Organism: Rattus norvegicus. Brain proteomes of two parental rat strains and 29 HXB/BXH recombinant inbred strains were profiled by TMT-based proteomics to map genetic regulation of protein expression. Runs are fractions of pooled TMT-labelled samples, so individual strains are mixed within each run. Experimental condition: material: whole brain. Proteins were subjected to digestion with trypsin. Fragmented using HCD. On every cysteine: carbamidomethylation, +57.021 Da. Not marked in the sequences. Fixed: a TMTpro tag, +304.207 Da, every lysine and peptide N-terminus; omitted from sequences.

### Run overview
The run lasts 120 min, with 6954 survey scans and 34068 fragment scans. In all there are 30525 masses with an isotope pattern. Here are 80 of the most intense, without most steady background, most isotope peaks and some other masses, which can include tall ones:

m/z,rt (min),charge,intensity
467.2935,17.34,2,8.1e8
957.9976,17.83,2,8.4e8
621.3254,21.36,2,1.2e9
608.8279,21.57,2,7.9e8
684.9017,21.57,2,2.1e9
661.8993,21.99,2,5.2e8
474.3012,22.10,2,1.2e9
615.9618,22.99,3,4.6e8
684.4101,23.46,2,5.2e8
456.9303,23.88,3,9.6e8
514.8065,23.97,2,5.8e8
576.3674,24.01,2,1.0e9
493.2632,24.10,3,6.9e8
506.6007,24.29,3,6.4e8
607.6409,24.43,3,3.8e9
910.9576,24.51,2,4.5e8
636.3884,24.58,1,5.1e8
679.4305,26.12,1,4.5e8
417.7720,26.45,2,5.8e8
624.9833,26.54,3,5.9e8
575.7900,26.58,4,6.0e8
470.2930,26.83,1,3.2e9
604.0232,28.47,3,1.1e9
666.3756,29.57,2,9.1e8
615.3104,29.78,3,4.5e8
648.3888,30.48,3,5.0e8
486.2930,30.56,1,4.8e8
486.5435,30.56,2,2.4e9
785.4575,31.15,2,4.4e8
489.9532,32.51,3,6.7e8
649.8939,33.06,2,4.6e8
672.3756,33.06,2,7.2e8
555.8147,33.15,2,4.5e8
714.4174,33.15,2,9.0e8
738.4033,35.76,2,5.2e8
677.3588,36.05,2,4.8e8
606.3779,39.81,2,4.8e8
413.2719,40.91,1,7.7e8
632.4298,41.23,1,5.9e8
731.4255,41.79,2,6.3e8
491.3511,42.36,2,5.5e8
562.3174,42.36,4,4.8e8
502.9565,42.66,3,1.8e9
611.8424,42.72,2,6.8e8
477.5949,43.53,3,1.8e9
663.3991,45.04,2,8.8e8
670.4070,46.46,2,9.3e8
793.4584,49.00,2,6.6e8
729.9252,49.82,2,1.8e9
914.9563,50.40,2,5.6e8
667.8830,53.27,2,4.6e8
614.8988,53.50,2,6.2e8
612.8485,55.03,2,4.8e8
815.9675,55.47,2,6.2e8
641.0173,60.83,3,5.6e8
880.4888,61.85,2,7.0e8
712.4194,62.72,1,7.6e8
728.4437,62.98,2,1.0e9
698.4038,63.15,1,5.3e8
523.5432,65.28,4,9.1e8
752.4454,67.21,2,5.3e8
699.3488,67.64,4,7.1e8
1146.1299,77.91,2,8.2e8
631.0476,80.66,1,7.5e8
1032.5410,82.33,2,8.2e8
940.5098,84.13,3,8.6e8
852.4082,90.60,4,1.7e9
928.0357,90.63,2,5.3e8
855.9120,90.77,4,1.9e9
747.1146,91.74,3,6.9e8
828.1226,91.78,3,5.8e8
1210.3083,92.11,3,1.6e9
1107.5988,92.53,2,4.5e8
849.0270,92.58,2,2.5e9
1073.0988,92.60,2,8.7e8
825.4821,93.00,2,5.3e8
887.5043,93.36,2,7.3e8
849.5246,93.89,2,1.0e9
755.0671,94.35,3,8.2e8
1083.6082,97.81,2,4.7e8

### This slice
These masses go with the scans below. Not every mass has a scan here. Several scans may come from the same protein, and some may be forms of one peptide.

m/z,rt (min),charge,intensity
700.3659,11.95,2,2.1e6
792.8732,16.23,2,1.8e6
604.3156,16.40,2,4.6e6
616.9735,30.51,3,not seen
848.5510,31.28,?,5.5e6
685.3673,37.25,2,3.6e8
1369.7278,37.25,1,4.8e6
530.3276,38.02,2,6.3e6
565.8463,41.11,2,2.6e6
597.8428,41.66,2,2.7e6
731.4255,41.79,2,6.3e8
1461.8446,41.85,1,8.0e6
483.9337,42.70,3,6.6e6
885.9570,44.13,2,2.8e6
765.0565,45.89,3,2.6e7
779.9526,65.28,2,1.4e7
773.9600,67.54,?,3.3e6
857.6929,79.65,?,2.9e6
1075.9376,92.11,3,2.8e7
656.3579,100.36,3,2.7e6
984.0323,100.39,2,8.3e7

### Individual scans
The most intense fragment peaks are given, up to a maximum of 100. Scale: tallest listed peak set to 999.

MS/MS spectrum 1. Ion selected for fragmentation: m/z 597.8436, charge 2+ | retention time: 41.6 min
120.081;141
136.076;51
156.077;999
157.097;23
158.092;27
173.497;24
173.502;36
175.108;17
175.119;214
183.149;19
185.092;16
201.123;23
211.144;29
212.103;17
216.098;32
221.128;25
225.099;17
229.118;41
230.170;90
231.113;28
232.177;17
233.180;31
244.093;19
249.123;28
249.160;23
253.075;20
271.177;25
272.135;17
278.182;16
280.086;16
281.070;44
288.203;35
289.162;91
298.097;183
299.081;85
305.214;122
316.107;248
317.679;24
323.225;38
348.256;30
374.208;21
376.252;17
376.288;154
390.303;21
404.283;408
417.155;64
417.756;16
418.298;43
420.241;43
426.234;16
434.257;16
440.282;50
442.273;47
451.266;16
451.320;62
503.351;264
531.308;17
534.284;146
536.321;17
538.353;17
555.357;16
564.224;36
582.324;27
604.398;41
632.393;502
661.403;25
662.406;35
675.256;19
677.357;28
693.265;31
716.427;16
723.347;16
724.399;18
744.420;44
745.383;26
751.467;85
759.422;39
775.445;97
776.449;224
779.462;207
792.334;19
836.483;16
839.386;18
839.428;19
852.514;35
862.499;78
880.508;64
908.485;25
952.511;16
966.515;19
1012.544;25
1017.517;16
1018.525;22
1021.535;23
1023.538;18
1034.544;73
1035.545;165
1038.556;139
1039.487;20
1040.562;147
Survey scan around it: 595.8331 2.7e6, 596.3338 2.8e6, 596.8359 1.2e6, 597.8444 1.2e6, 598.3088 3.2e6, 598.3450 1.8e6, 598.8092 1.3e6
Annotation: 175.12 [y1], 288.20 [y2], 451.27 [y3], 661.40 [y5], 775.45 [y6], 420.24 [b1], 534.28 [b2], 744.42 [b4], 158.09 [y1-NH3], 271.18 [y2-NH3], 716.43 [a4], 136.08 [immonium Y], 305.21 [whole tag]
Peptide candidates:
1. DNPLYIR 0.90
From: 1-phosphatidylinositol 3-phosphate 5-kinase (Pikfyve, A0A8I5YBG1)

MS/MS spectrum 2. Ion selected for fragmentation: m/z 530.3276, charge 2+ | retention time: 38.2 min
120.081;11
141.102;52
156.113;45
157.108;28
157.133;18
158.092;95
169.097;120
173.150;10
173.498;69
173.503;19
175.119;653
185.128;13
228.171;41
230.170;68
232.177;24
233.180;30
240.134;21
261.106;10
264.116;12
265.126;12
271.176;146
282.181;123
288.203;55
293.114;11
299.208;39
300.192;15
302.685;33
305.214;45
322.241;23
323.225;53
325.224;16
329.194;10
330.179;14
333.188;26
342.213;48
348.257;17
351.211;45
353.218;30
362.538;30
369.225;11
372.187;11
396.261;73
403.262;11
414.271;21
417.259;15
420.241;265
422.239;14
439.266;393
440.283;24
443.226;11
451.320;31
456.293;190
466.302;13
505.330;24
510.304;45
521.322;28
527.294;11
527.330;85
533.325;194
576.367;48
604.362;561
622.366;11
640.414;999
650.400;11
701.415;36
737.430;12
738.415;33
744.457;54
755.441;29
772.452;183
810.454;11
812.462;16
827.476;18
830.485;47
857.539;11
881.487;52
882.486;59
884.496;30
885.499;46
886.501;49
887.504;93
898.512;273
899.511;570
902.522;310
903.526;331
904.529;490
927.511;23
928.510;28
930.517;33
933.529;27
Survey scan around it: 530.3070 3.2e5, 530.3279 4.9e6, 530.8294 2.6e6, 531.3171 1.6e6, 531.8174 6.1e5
Annotation: 175.12 [y1], 288.20 [y2], 456.29 [y4], 527.33 [y5], 640.41 [y6], 420.24 [b1], 533.33 [b2], 604.36 [b3], 701.42 [b4], 772.45 [b5], 157.11 [y1-H2O], 158.09 [y1-NH3], 271.18 [y2-NH3], 342.21 [y3-NH3], 439.27 [y4-NH3], 510.30 [y5-NH3], 505.33 [a2], 576.37 [a3], 744.46 [a5], 521.32 [parent-H2O 2+], 141.10 [int. AP-CO], 157.13 [int. LA-CO], 169.10 [int. AP], 185.13 [int. LA], 240.13 [int. APA], 282.18 [int. LAP], 353.22 [int. LAPA], 305.21 [whole tag]
Peptide candidates:
1. DLAPALR 0.99
From: Phospholipid-transporting ATPase (Atp9a, A0A8I6GI47)

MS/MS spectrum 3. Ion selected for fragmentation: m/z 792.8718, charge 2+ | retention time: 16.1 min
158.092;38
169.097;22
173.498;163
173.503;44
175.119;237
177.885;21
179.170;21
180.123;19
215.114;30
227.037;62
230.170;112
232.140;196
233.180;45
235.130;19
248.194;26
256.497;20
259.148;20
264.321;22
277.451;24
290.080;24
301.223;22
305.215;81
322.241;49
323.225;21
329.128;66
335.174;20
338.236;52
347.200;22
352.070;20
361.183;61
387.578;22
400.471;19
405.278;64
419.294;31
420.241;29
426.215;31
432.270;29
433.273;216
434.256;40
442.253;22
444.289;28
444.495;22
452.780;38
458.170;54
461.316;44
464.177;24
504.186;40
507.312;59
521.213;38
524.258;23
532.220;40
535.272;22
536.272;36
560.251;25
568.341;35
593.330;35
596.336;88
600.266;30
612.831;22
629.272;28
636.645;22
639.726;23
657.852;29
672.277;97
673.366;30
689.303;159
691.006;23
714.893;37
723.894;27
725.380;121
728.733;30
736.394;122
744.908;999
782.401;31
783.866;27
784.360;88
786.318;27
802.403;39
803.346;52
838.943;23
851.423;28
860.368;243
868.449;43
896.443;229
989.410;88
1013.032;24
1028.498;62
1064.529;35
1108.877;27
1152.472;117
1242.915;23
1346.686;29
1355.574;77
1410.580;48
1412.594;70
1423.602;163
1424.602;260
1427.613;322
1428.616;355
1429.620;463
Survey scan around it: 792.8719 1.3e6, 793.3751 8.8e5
Annotation: 175.12 [y1], 232.14 [y2], 361.18 [y3], 521.21 [y4], 689.30 [y6], 803.35 [y7], 860.37 [y8], 989.41 [y9], 1152.47 [y10], 433.27 [b1], 596.34 [b2], 725.38 [b3], 782.40 [b4], 896.44 [b5], 1064.53 [b7], 158.09 [y1-NH3], 215.11 [y2-NH3], 504.19 [y4-NH3], 672.28 [y6-NH3], 786.32 [y7-NH3], 405.28 [a1], 568.34 [a2], 868.45 [a5], 783.87 [parent-H2O 2+], 784.36 [parent-NH3 2+], 329.13 [int. PAC], 458.17 [int. PACE], 464.18 [int. YEGN], 305.22 [whole tag]
Peptide candidates:
1. QYEGNPACEGR 0.99
From: Ras-specific guanine nucleotide-releasing factor 2 (Rasgrf2, Q99JE4)

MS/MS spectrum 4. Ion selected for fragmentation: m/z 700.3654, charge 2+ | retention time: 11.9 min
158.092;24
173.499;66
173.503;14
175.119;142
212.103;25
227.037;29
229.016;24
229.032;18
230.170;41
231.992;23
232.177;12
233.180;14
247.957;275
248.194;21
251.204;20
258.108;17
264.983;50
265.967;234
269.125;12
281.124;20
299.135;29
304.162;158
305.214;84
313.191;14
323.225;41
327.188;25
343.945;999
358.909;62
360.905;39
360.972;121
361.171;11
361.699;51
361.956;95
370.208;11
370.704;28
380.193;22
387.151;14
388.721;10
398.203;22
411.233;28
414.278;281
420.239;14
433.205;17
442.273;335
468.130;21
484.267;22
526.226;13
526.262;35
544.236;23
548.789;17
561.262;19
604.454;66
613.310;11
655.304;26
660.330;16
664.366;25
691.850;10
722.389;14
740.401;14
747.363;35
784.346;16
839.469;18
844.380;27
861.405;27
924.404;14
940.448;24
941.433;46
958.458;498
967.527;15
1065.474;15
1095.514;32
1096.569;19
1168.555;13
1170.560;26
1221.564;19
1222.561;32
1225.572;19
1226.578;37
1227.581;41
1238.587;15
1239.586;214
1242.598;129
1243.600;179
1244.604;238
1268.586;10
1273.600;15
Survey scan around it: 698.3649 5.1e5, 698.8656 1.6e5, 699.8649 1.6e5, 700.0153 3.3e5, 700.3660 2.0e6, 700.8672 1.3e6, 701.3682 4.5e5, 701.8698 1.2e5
Annotation: 175.12 [y1], 304.16 [y2], 433.21 [y3], 561.26 [y4], 660.33 [y5], 747.36 [y6], 861.41 [y7], 958.46 [y8], 442.27 [b1], 740.40 [b4], 370.70 [b4 2+], 839.47 [b5], 420.24 [b5 2+], 967.53 [b6], 484.27 [b6 2+], 1096.57 [b7], 548.79 [b7 2+], 613.31 [b8 2+], 158.09 [y1-NH3], 544.24 [y4-NH3], 844.38 [y7-NH3], 940.45 [y8-H2O], 941.43 [y8-NH3], 722.39 [b4-H2O], 361.70 [b4-H2O 2+], 411.23 [b5-H2O 2+], 414.28 [a1], 691.85 [parent-NH3 2+], 281.12 [int. PNS-H2O], 299.14 [int. PNS], 387.15 [int. QEE], 398.20 [int. PNSV], 526.26 [int. PNSVQ], 655.30 [int. PNSVQE], 305.21 [whole tag]
Peptide candidates:
1. HPNSVQEER 0.99
From: Nitric oxide synthase 1 (Nos1, P29476)

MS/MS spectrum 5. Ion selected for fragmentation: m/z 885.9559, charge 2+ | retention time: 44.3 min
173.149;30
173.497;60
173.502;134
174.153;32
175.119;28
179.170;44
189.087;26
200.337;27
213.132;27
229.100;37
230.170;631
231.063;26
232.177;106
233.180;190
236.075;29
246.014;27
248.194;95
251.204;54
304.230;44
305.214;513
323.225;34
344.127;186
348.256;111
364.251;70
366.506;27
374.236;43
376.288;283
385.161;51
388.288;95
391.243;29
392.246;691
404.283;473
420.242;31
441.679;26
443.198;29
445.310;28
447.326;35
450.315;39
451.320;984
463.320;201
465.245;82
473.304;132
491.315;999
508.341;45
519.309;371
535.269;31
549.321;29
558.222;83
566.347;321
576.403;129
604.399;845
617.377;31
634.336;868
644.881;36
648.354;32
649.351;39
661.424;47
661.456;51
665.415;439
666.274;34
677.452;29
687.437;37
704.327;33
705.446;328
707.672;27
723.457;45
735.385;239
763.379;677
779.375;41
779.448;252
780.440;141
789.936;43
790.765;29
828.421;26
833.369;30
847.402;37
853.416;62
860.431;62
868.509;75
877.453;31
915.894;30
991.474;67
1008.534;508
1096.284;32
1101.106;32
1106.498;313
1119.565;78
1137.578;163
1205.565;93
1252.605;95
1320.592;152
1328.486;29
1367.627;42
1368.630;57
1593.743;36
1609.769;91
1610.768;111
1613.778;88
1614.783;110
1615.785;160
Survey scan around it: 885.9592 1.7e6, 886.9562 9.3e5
Annotation: 451.32 [y1], 566.35 [y2], 665.42 [y3], 780.44 [y4], 1008.53 [y6], 1137.58 [y7], 1252.61 [y8], 1367.63 [y9], 404.28 [b1], 519.31 [b2], 634.34 [b3], 763.38 [b4], 860.43 [b5], 991.47 [b6], 1106.50 [b7], 1205.57 [b8], 1320.59 [b9], 549.32 [y2-NH3], 1119.57 [y7-H2O], 376.29 [a1], 491.32 [a2], 735.39 [a4], 229.10 [int. PM], 231.06 [int. DD], 344.13 [int. PMD], 443.20 [int. PMDV], 558.22 [int. PMDVD], 305.21 [whole tag], 1368.63 [y9 iso1]
Peptide candidates:
1. VDDEPMDVDK 0.99
From: Protein Red (Ik, Q66HG8)

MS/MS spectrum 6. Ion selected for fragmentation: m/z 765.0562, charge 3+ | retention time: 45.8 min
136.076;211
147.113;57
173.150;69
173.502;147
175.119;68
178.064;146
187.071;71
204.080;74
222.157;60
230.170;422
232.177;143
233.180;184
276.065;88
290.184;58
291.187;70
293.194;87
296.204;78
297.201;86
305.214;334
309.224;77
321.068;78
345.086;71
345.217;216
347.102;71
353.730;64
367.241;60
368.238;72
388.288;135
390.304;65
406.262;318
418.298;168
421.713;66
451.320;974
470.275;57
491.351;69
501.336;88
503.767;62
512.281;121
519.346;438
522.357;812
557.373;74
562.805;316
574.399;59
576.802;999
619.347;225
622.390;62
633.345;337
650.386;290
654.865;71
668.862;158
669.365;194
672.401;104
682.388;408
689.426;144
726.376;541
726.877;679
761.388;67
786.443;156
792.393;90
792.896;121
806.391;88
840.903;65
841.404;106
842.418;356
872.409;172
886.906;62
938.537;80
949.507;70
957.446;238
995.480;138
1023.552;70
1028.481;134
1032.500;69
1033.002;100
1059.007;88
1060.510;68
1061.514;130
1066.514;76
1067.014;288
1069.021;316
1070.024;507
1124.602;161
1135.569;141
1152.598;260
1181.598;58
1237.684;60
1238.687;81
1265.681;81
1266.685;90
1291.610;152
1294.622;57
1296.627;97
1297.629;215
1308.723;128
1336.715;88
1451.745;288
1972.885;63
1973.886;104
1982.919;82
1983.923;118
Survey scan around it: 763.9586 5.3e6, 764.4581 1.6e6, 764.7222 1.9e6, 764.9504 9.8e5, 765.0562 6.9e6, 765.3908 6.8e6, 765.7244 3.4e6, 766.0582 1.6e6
Annotation: 451.32 [y1], 522.36 [y2], 682.39 [y3], 842.42 [y4], 421.71 [y4 2+], 957.45 [y5], 1028.48 [y6], 418.30 [b1], 574.40 [b2], 689.43 [b3], 345.22 [b3 2+], 1023.55 [b6], 512.28 [b6 2+], 1152.60 [b7], 576.80 [b7 2+], 1265.68 [b8], 633.35 [b8 2+], 1336.72 [b9], 668.86 [b9 2+], 1451.75 [b10], 726.38 [b10 2+], 806.39 [b11 2+], 557.37 [b2-NH3], 672.40 [b3-NH3], 786.44 [b4-NH3], 949.51 [b5-NH3], 503.77 [b6-NH3 2+], 1135.57 [b7-NH3], 390.30 [a1], 1124.60 [a7], 1237.68 [a8], 1308.72 [a9], 187.07 [int. GE], 276.07 [int. DC], 321.07 [int. CC], 347.10 [int. ADC], 136.08 [immonium Y], 305.21 [whole tag], 669.37 [b9 2+ iso1], 726.88 [b10 2+ iso1], 1238.69 [a8 iso1], 1266.69 [b8 iso1]
Peptide candidates:
1. LRDNYGELADCCAK 0.99
From: Albumin (Alb, P02770)

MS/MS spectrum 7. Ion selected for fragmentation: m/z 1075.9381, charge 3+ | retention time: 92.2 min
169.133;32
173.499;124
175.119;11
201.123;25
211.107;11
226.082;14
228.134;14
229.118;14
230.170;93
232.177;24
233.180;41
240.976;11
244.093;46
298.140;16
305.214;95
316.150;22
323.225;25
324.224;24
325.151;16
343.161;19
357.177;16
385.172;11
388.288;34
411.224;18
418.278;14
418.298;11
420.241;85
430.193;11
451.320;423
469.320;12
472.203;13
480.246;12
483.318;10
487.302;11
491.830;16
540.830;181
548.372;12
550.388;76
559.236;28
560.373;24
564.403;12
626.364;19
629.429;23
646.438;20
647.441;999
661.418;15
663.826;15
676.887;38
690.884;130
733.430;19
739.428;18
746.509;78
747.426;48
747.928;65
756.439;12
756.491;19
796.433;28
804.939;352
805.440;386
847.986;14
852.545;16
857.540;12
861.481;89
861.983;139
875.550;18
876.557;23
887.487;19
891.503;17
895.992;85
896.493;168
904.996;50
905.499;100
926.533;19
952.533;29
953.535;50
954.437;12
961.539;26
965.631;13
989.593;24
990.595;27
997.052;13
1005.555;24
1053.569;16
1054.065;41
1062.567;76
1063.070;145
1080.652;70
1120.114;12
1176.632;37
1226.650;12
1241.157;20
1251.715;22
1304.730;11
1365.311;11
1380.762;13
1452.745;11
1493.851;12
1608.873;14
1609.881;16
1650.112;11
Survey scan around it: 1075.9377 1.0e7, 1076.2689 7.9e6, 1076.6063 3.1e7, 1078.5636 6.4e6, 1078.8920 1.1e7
Annotation: 451.32 [y1], 550.39 [y2], 647.44 [y3], 324.22 [y3 2+], 746.51 [y4], 875.55 [y5], 989.59 [y6], 1304.73 [y9], 420.24 [b1], 852.55 [b2], 965.63 [b3], 483.32 [b3 2+], 1080.65 [b4], 540.83 [b4 2+], 1251.72 [b6], 626.36 [b6 2+], 1380.76 [b7], 690.88 [b7 2+], 1493.85 [b8], 747.43 [b8 2+], 1608.87 [b9], 804.94 [b9 2+], 861.48 [b10 2+], 905.00 [b11 2+], 961.54 [b12 2+], 1062.57 [b14 2+], 629.43 [y3-H2O], 857.54 [y5-H2O], 796.43 [b9-NH3 2+], 895.99 [b11-H2O 2+], 952.53 [b12-H2O 2+], 1053.57 [b14-H2O 2+], 1054.07 [b14-NH3 2+], 201.12 [int. LS], 226.08 [int. NE-H2O], 228.13 [int. LN], 229.12 [int. LD], 244.09 [int. NE], 298.14 [int. DLS-H2O], 316.15 [int. DLS], 343.16 [int. DLN], 357.18 [int. NEL], 430.19 [int. SDLN], 472.20 [int. NELD], 661.42 [int. KLD], 305.21 [whole tag], 747.93 [b8 2+ iso1], 805.44 [b9 2+ iso1], 861.98 [b10 2+ iso1], 896.49 [b11-H2O 2+ iso1], 905.50 [b11 2+ iso1], 990.60 [y6 iso1], 1063.07 [b14 2+ iso1], 1609.88 [b9 iso1]
Peptide candidates:
1. DKLDGNELDLSLSDLNEVPVK 0.99
From: Leucine-rich repeat-containing protein 59 (Lrrc59, Q5RJR8)

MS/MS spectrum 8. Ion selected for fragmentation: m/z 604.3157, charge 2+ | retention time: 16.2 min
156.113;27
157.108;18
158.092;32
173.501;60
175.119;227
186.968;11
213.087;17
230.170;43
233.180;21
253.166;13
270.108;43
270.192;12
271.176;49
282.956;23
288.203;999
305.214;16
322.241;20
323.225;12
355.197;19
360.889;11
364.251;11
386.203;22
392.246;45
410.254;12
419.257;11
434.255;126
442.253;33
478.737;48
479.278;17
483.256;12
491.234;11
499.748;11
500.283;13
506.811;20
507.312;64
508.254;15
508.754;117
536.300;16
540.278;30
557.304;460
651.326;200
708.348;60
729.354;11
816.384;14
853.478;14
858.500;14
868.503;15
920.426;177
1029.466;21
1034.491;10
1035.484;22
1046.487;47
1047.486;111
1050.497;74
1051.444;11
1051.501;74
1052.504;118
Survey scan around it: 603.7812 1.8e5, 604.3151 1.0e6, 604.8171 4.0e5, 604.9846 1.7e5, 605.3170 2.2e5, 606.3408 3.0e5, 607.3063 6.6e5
Annotation: 175.12 [y1], 288.20 [y2], 500.28 [y4], 557.30 [y5], 729.35 [y7], 816.38 [y8], 392.25 [b1], 479.28 [b2], 536.30 [b3], 651.33 [b4], 708.35 [b5], 920.43 [b7], 157.11 [y1-H2O], 158.09 [y1-NH3], 270.19 [y2-H2O], 271.18 [y2-NH3], 386.20 [y3-NH3], 483.26 [y4-NH3], 540.28 [y5-NH3], 364.25 [a1], 213.09 [int. PD], 270.11 [int. DGP], 305.21 [whole tag]
Peptide candidates:
1. SSGDGPDLR 0.99
From: Nitric oxide synthase 1 (Nos1, P29476)

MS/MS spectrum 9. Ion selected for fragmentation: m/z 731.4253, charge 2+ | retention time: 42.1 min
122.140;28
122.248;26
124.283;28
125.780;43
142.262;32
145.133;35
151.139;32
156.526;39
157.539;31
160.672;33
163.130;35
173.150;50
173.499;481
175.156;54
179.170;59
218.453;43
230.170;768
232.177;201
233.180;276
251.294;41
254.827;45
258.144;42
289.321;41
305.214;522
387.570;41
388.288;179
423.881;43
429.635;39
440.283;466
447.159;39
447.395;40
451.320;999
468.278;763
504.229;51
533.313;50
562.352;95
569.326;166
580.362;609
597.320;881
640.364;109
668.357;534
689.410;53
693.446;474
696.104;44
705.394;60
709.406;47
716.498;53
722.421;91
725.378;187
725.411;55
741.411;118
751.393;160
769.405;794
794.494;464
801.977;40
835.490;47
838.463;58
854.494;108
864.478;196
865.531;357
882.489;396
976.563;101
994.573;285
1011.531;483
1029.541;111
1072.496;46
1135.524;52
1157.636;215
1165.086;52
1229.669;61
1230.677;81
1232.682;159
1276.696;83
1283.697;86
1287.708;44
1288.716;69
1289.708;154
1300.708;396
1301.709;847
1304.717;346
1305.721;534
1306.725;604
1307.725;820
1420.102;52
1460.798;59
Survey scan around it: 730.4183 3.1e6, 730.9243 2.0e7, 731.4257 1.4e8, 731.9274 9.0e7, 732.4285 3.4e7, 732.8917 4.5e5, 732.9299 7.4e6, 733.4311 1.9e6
Annotation: 451.32 [y1], 580.36 [y2], 693.45 [y3], 794.49 [y4], 865.53 [y5], 994.57 [y6], 468.28 [b1], 597.32 [b2], 668.36 [b3], 769.41 [b4], 882.49 [b5], 1011.53 [b6], 562.35 [y2-H2O], 976.56 [y6-H2O], 751.39 [b4-H2O], 864.48 [b5-H2O], 440.28 [a1], 569.33 [a2], 640.36 [a3], 741.41 [a4], 854.49 [a5], 722.42 [parent-H2O 2+], 305.21 [whole tag]
Peptide candidates:
1. YEATLEK 0.99
From: Albumin (Alb, P02770)

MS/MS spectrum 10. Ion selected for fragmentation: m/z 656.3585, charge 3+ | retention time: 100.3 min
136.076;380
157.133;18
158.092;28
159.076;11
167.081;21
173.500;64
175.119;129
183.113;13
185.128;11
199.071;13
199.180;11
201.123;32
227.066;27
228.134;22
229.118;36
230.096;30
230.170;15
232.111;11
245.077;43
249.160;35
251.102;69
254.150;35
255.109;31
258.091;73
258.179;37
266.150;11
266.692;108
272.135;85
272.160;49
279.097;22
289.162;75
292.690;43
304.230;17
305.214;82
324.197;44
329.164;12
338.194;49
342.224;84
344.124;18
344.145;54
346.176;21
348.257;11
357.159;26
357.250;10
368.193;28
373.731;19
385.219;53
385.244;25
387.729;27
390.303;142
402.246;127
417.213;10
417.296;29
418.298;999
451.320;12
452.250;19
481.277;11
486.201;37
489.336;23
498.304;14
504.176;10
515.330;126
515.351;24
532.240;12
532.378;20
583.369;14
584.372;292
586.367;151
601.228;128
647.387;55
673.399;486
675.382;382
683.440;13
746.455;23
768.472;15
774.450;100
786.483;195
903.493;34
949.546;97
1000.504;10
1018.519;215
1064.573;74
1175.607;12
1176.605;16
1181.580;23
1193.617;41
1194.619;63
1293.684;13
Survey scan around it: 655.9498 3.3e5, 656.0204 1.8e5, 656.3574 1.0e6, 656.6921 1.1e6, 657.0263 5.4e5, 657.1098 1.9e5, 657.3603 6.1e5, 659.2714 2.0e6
Annotation: 175.12 [y1], 289.16 [y2], 402.25 [y3], 515.33 [y4], 586.37 [y5], 673.40 [y6], 786.48 [y7], 949.55 [y8], 1064.57 [y9], 1193.62 [y10], 418.30 [b1], 515.35 [b2], 675.38 [b3], 774.45 [b4], 903.49 [b5], 1018.52 [b6], 1181.58 [b7], 158.09 [y1-NH3], 272.14 [y2-NH3], 385.22 [y3-NH3], 498.30 [y4-NH3], 768.47 [y7-H2O], 1175.61 [y10-H2O], 1000.50 [b6-H2O], 390.30 [a1], 647.39 [a3], 746.46 [a4], 157.13 [int. AI-CO], 159.08 [int. SA], 183.11 [int. LS-H2O], 185.13 [int. AI], 201.12 [int. LS], 227.07 [int. ED-H2O], 228.13 [int. LN], 229.12 [int. VE], 230.10 [int. PC-CO], 245.08 [int. ED], 251.10 [int. DY-CO], 254.15 [int. LSA-H2O], 258.09 [int. PC], 272.16 [int. LSA], 279.10 [int. DY], 344.15 [int. VED], 357.16 [int. PCV], 385.24 [int. LSAI], 486.20 [int. PCVE], 504.18 [int. CVED], 601.23 [int. PCVED], 136.08 [immonium Y], 305.21 [whole tag], 1176.61 [y10-H2O iso1]
Peptide candidates:
1. LPCVEDYLSAILNR 0.99
From: Albumin (Alb, P02770)

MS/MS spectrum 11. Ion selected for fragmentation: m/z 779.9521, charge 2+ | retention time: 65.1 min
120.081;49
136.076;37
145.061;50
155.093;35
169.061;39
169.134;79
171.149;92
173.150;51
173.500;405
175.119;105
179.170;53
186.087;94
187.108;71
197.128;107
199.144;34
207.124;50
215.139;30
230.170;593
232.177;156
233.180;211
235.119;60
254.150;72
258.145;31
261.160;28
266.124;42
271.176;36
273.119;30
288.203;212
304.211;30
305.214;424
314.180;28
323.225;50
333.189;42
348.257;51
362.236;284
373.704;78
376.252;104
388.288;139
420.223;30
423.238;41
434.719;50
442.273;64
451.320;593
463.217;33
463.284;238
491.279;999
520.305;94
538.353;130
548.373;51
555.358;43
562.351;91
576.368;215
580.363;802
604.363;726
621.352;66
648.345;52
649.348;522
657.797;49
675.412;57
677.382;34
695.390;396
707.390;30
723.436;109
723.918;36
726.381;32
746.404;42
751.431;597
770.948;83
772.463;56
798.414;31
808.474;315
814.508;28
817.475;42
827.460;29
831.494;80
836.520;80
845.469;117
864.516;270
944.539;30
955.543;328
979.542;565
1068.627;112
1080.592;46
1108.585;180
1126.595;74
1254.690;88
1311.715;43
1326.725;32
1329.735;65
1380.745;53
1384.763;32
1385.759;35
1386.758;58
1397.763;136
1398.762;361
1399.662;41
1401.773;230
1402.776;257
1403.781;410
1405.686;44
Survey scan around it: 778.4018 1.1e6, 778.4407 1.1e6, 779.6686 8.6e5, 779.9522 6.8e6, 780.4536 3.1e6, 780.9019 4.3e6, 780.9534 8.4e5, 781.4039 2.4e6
Annotation: 451.32 [y1], 580.36 [y2], 695.39 [y3], 808.47 [y4], 955.54 [y5], 1068.63 [y6], 362.24 [b1], 491.28 [b2], 604.36 [b3], 751.43 [b4], 864.52 [b5], 979.54 [b6], 1108.59 [b7], 562.35 [y2-H2O], 677.38 [y3-H2O], 463.28 [a2], 576.37 [a3], 723.44 [a4], 836.52 [a5], 1080.59 [a7], 770.95 [parent-H2O 2+], 261.16 [int. IF], 120.08 [immonium F], 305.21 [whole tag]
Peptide candidates:
1. GEIFLDEK 0.99
From: Peroxiredoxin-like 2A (Prxl2a, Q6AXX6)

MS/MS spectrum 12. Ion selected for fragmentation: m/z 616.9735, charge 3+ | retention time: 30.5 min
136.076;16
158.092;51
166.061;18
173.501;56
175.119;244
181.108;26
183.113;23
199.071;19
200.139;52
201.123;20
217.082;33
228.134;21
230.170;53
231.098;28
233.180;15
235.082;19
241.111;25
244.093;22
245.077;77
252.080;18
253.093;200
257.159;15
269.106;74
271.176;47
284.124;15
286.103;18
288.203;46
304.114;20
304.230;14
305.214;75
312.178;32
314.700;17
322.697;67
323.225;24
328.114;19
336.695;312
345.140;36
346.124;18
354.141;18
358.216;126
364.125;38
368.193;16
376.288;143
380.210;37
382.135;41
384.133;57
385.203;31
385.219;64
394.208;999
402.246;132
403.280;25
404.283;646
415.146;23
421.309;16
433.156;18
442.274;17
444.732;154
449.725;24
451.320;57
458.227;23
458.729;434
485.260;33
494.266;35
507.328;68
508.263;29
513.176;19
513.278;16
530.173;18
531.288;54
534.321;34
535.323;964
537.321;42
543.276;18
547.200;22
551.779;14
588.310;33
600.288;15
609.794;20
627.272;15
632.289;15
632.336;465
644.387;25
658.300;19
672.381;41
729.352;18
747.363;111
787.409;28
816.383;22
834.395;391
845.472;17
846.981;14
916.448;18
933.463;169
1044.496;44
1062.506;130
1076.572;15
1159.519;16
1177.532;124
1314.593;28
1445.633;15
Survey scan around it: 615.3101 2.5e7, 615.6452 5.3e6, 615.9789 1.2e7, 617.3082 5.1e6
Annotation: 175.12 [y1], 288.20 [y2], 402.25 [y3], 531.29 [y4], 632.34 [y5], 747.36 [y6], 834.40 [y7], 933.46 [y8], 1062.51 [y9], 1177.53 [y10], 1314.59 [y11], 1445.63 [y12], 404.28 [b1], 535.32 [b2], 672.38 [b3], 336.70 [b3 2+], 787.41 [b4], 394.21 [b4 2+], 916.45 [b5], 458.73 [b5 2+], 508.26 [b6 2+], 551.78 [b7 2+], 158.09 [y1-NH3], 271.18 [y2-NH3], 385.22 [y3-NH3], 513.28 [y4-H2O], 729.35 [y6-H2O], 816.38 [y7-H2O], 458.23 [y8-H2O 2+], 1044.50 [y9-H2O], 1159.52 [y10-H2O], 385.20 [b4-H2O 2+], 449.73 [b5-H2O 2+], 600.29 [b8-H2O 2+], 376.29 [a1], 507.33 [a2], 644.39 [a3], 199.07 [int. DT-H2O], 200.14 [int. NI-CO], 217.08 [int. DT], 228.13 [int. NI], 231.10 [int. TE], 241.11 [int. MH-CO], 244.09 [int. EN], 245.08 [int. DE], 253.09 [int. HD], 269.11 [int. MH], 286.10 [int. SDT-H2O], 304.11 [int. SDT], 328.11 [int. DTE-H2O], 345.14 [int. TEN], 346.12 [int. DTE], 364.13 [int. HDE-H2O], 382.14 [int. HDE], 384.13 [int. MHD], 433.16 [int. SDTE], 513.18 [int. MHDE], 305.21 [whole tag]
Peptide candidates:
1. VMHDEVSDTENIR 0.99
From: Ras-specific guanine nucleotide-releasing factor 2 (Rasgrf2, Q99JE4)

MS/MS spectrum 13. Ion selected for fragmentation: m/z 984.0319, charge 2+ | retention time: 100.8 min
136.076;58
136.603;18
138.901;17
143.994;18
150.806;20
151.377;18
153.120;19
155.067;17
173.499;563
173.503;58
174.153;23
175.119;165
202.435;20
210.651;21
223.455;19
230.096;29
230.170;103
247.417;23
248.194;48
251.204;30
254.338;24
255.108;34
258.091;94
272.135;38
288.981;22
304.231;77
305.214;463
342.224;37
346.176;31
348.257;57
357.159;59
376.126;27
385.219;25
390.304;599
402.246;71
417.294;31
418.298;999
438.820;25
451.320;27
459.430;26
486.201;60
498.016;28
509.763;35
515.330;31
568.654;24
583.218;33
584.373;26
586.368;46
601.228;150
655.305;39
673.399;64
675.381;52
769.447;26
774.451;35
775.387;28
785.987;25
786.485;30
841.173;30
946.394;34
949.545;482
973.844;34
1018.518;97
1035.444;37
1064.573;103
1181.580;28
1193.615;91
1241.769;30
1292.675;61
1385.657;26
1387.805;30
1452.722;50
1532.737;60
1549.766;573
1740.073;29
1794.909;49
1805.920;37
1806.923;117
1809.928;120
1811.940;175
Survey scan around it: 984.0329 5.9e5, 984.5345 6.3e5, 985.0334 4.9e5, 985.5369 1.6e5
Same neutral mass as scan 10, in a different charge state and at about the same time. Recurring here: scan 10's y3, y4, y5, y6, y7, y8, y9 and y10.
Annotation: 175.12 [y1], 402.25 [y3], 515.33 [y4], 586.37 [y5], 673.40 [y6], 786.49 [y7], 949.55 [y8], 1064.57 [y9], 1193.62 [y10], 1292.68 [y11], 1549.77 [y13], 775.39 [y13 2+], 418.30 [b1], 675.38 [b3], 774.45 [b4], 1018.52 [b6], 1181.58 [b7], 272.14 [y2-NH3], 385.22 [y3-NH3], 1532.74 [y13-NH3], 390.30 [a1], 230.10 [int. PC-CO], 258.09 [int. PC], 357.16 [int. PCV], 486.20 [int. PCVE], 601.23 [int. PCVED], 136.08 [immonium Y], 305.21 [whole tag]
Peptide candidates:
1. LPCVEDYLSAILNR 0.99
From: Albumin (Alb, P02770)

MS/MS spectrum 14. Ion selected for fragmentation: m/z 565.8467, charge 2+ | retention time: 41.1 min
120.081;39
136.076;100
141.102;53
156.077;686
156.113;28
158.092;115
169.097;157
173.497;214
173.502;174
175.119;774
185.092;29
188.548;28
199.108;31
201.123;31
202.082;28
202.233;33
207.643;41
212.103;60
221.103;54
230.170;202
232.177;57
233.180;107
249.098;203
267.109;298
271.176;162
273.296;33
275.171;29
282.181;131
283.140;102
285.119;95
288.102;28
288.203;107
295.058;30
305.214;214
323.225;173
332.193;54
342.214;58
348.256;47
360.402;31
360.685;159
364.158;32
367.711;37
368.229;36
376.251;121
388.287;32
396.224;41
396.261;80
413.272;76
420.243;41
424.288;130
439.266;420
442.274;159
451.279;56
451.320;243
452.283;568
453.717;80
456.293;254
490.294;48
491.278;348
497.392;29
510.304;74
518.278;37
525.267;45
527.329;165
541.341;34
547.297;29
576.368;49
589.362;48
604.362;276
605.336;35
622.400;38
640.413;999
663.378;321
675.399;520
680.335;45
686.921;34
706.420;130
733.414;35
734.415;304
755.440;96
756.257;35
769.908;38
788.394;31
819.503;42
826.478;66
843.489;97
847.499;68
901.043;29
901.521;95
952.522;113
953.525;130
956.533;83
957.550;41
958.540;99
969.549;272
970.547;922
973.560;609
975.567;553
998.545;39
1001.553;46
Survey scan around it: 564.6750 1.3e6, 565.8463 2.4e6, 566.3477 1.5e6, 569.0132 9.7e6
Compared with scan 2, this peptide measures about 71.04 Da heavier. Shared peaks include scan 2's y1, y2, y4, y5 and y6. Shifted by that mass: scan 2's b1 to 491.28 (b2 here), b2 to 604.36 (b3 here), b3 to 675.40 (b4 here), b5 to 843.49 (b6 here).
Annotation: 175.12 [y1], 288.20 [y2], 456.29 [y4], 527.33 [y5], 640.41 [y6], 755.44 [y7], 376.25 [b1], 491.28 [b2], 604.36 [b3], 675.40 [b4], 843.49 [b6], 158.09 [y1-NH3], 271.18 [y2-NH3], 342.21 [y3-NH3], 439.27 [y4-NH3], 510.30 [y5-NH3], 348.26 [a1], 576.37 [a3], 282.18 [int. LAP], 305.21 [whole tag]
Peptide candidates:
1. ADLAPALR 0.99
From: a variant or close relative of Phospholipid-transporting ATPase (Atp9a, A0A8I6GI47)

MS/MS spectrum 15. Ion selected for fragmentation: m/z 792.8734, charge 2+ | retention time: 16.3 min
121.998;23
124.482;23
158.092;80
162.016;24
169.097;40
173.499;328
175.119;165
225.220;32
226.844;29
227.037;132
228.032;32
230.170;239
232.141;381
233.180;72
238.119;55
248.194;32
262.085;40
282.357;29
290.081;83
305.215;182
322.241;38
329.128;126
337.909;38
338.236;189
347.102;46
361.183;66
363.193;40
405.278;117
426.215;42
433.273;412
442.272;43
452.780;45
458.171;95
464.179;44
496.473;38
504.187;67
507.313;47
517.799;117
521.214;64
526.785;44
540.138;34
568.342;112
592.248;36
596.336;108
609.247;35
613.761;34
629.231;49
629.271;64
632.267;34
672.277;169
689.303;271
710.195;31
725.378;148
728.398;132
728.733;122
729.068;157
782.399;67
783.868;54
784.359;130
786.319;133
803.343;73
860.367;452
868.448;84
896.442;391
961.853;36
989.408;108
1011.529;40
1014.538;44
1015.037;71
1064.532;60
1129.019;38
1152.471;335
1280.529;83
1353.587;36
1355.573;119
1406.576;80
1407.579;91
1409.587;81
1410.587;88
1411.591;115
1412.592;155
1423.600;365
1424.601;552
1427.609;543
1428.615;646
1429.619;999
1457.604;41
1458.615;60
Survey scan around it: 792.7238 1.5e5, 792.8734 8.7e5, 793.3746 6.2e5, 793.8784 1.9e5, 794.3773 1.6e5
Same precursor as scan 3 and at about the same time. Shared peaks include scan 3's y2, y3, y4, y6, y7, y8, y9 and y10.
Annotation: 175.12 [y1], 232.14 [y2], 361.18 [y3], 521.21 [y4], 592.25 [y5], 689.30 [y6], 803.34 [y7], 860.37 [y8], 989.41 [y9], 1152.47 [y10], 433.27 [b1], 596.34 [b2], 725.38 [b3], 782.40 [b4], 896.44 [b5], 1064.53 [b7], 158.09 [y1-NH3], 504.19 [y4-NH3], 672.28 [y6-NH3], 786.32 [y7-NH3], 405.28 [a1], 568.34 [a2], 868.45 [a5], 783.87 [parent-H2O 2+], 784.36 [parent-NH3 2+], 329.13 [int. PAC], 347.10 [int. CEG], 458.17 [int. PACE], 464.18 [int. YEGN], 305.22 [whole tag]
Peptide candidates:
1. QYEGNPACEGR 0.99
From: Ras-specific guanine nucleotide-releasing factor 2 (Rasgrf2, Q99JE4)

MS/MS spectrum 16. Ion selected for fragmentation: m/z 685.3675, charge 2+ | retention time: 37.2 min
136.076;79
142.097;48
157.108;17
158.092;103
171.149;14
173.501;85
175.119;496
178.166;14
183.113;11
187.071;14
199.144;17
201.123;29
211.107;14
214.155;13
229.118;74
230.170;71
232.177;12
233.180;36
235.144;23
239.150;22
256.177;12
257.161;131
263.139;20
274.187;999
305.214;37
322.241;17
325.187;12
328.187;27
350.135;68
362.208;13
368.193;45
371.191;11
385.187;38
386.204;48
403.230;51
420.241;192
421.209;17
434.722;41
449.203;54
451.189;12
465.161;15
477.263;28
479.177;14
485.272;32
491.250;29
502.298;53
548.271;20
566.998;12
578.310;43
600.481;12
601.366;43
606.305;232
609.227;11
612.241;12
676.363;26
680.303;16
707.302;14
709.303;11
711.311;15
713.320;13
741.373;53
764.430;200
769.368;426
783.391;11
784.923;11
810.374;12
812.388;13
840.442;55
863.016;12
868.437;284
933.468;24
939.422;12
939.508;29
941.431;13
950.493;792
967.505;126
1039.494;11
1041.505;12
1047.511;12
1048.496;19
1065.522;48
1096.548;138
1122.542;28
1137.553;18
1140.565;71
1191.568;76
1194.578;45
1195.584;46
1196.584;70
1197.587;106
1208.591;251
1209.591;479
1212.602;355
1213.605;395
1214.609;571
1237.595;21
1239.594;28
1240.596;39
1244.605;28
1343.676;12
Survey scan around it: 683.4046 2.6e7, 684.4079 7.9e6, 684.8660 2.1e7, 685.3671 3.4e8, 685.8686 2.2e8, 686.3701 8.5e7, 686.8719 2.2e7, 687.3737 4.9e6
Annotation: 175.12 [y1], 274.19 [y2], 403.23 [y3], 502.30 [y4], 601.37 [y5], 764.43 [y6], 950.49 [y8], 420.24 [b1], 477.26 [b2], 606.31 [b3], 769.37 [b4], 868.44 [b5], 967.51 [b6], 1096.55 [b7], 157.11 [y1-H2O], 158.09 [y1-NH3], 256.18 [y2-H2O], 257.16 [y2-NH3], 386.20 [y3-NH3], 485.27 [y4-NH3], 933.47 [y8-NH3], 578.31 [a3], 741.37 [a4], 840.44 [a5], 939.51 [a6], 676.36 [parent-H2O 2+], 171.15 [int. VV-CO], 187.07 [int. GE], 199.14 [int. VV], 201.12 [int. VE-CO], 211.11 [int. VE-H2O], 229.12 [int. VE], 235.14 [int. YV-CO], 263.14 [int. YV], 328.19 [int. VVE], 350.14 [int. GEY], 362.21 [int. YVV], 449.20 [int. GEYV], 491.25 [int. EYVV], 136.08 [immonium Y], 305.21 [whole tag]
Peptide candidates:
1. DGEYVVEVR 0.99
From: Contactin-1 (Cntn1, Q63198)

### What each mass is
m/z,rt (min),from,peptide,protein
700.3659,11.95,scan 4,HPNSVQEER,Nos1
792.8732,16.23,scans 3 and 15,QYEGNPACEGR,Rasgrf2
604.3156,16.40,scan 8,SSGDGPDLR,Nos1
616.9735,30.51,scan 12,VMHDEVSDTENIR,Rasgrf2
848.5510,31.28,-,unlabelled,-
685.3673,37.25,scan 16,DGEYVVEVR,Cntn1
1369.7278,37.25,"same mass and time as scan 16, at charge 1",DGEYVVEVR,Cntn1
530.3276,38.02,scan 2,DLAPALR,Atp9a
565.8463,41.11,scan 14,ADLAPALR,a variant or close relative of Atp9a
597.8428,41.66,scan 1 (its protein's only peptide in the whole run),DNPLYIR,Pikfyve (rests on one peptide)
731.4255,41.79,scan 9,YEATLEK,Alb
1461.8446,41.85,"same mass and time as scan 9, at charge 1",YEATLEK,Alb
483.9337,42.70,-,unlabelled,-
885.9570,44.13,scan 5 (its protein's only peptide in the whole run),VDDEPMDVDK,Ik (rests on one peptide)
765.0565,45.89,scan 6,LRDNYGELADCCAK,Alb
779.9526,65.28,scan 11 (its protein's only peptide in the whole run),GEIFLDEK,Prxl2a (rests on one peptide)
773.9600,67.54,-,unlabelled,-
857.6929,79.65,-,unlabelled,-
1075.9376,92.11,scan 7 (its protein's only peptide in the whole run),DKLDGNELDLSLSDLNEVPVK,Lrrc59 (rests on one peptide)
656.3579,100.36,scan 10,LPCVEDYLSAILNR,Alb
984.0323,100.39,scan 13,LPCVEDYLSAILNR,Alb

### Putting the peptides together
- Scans 2 and 14: 2 peptides of Phospholipid-transporting ATPase (Atp9a, A0A8I6GI47) or of its close relatives.
- Scans 3, 12 and 15: 2 peptides of Ras-specific guanine nucleotide-releasing factor 2 (Rasgrf2, Q99JE4). These scans cover residues 365-375 and 425-437 of its 1190 residues.
- Scans 4 and 8: 2 peptides of Nitric oxide synthase 1 (Nos1, P29476). These scans cover residues 830-838 and 857-865 of its 1429 residues.
- Scans 6, 9, 10 and 13: 3 peptides of Albumin (Alb, P02770). These scans cover residues 104-117, 377-383 and 470-483 of its 608 residues.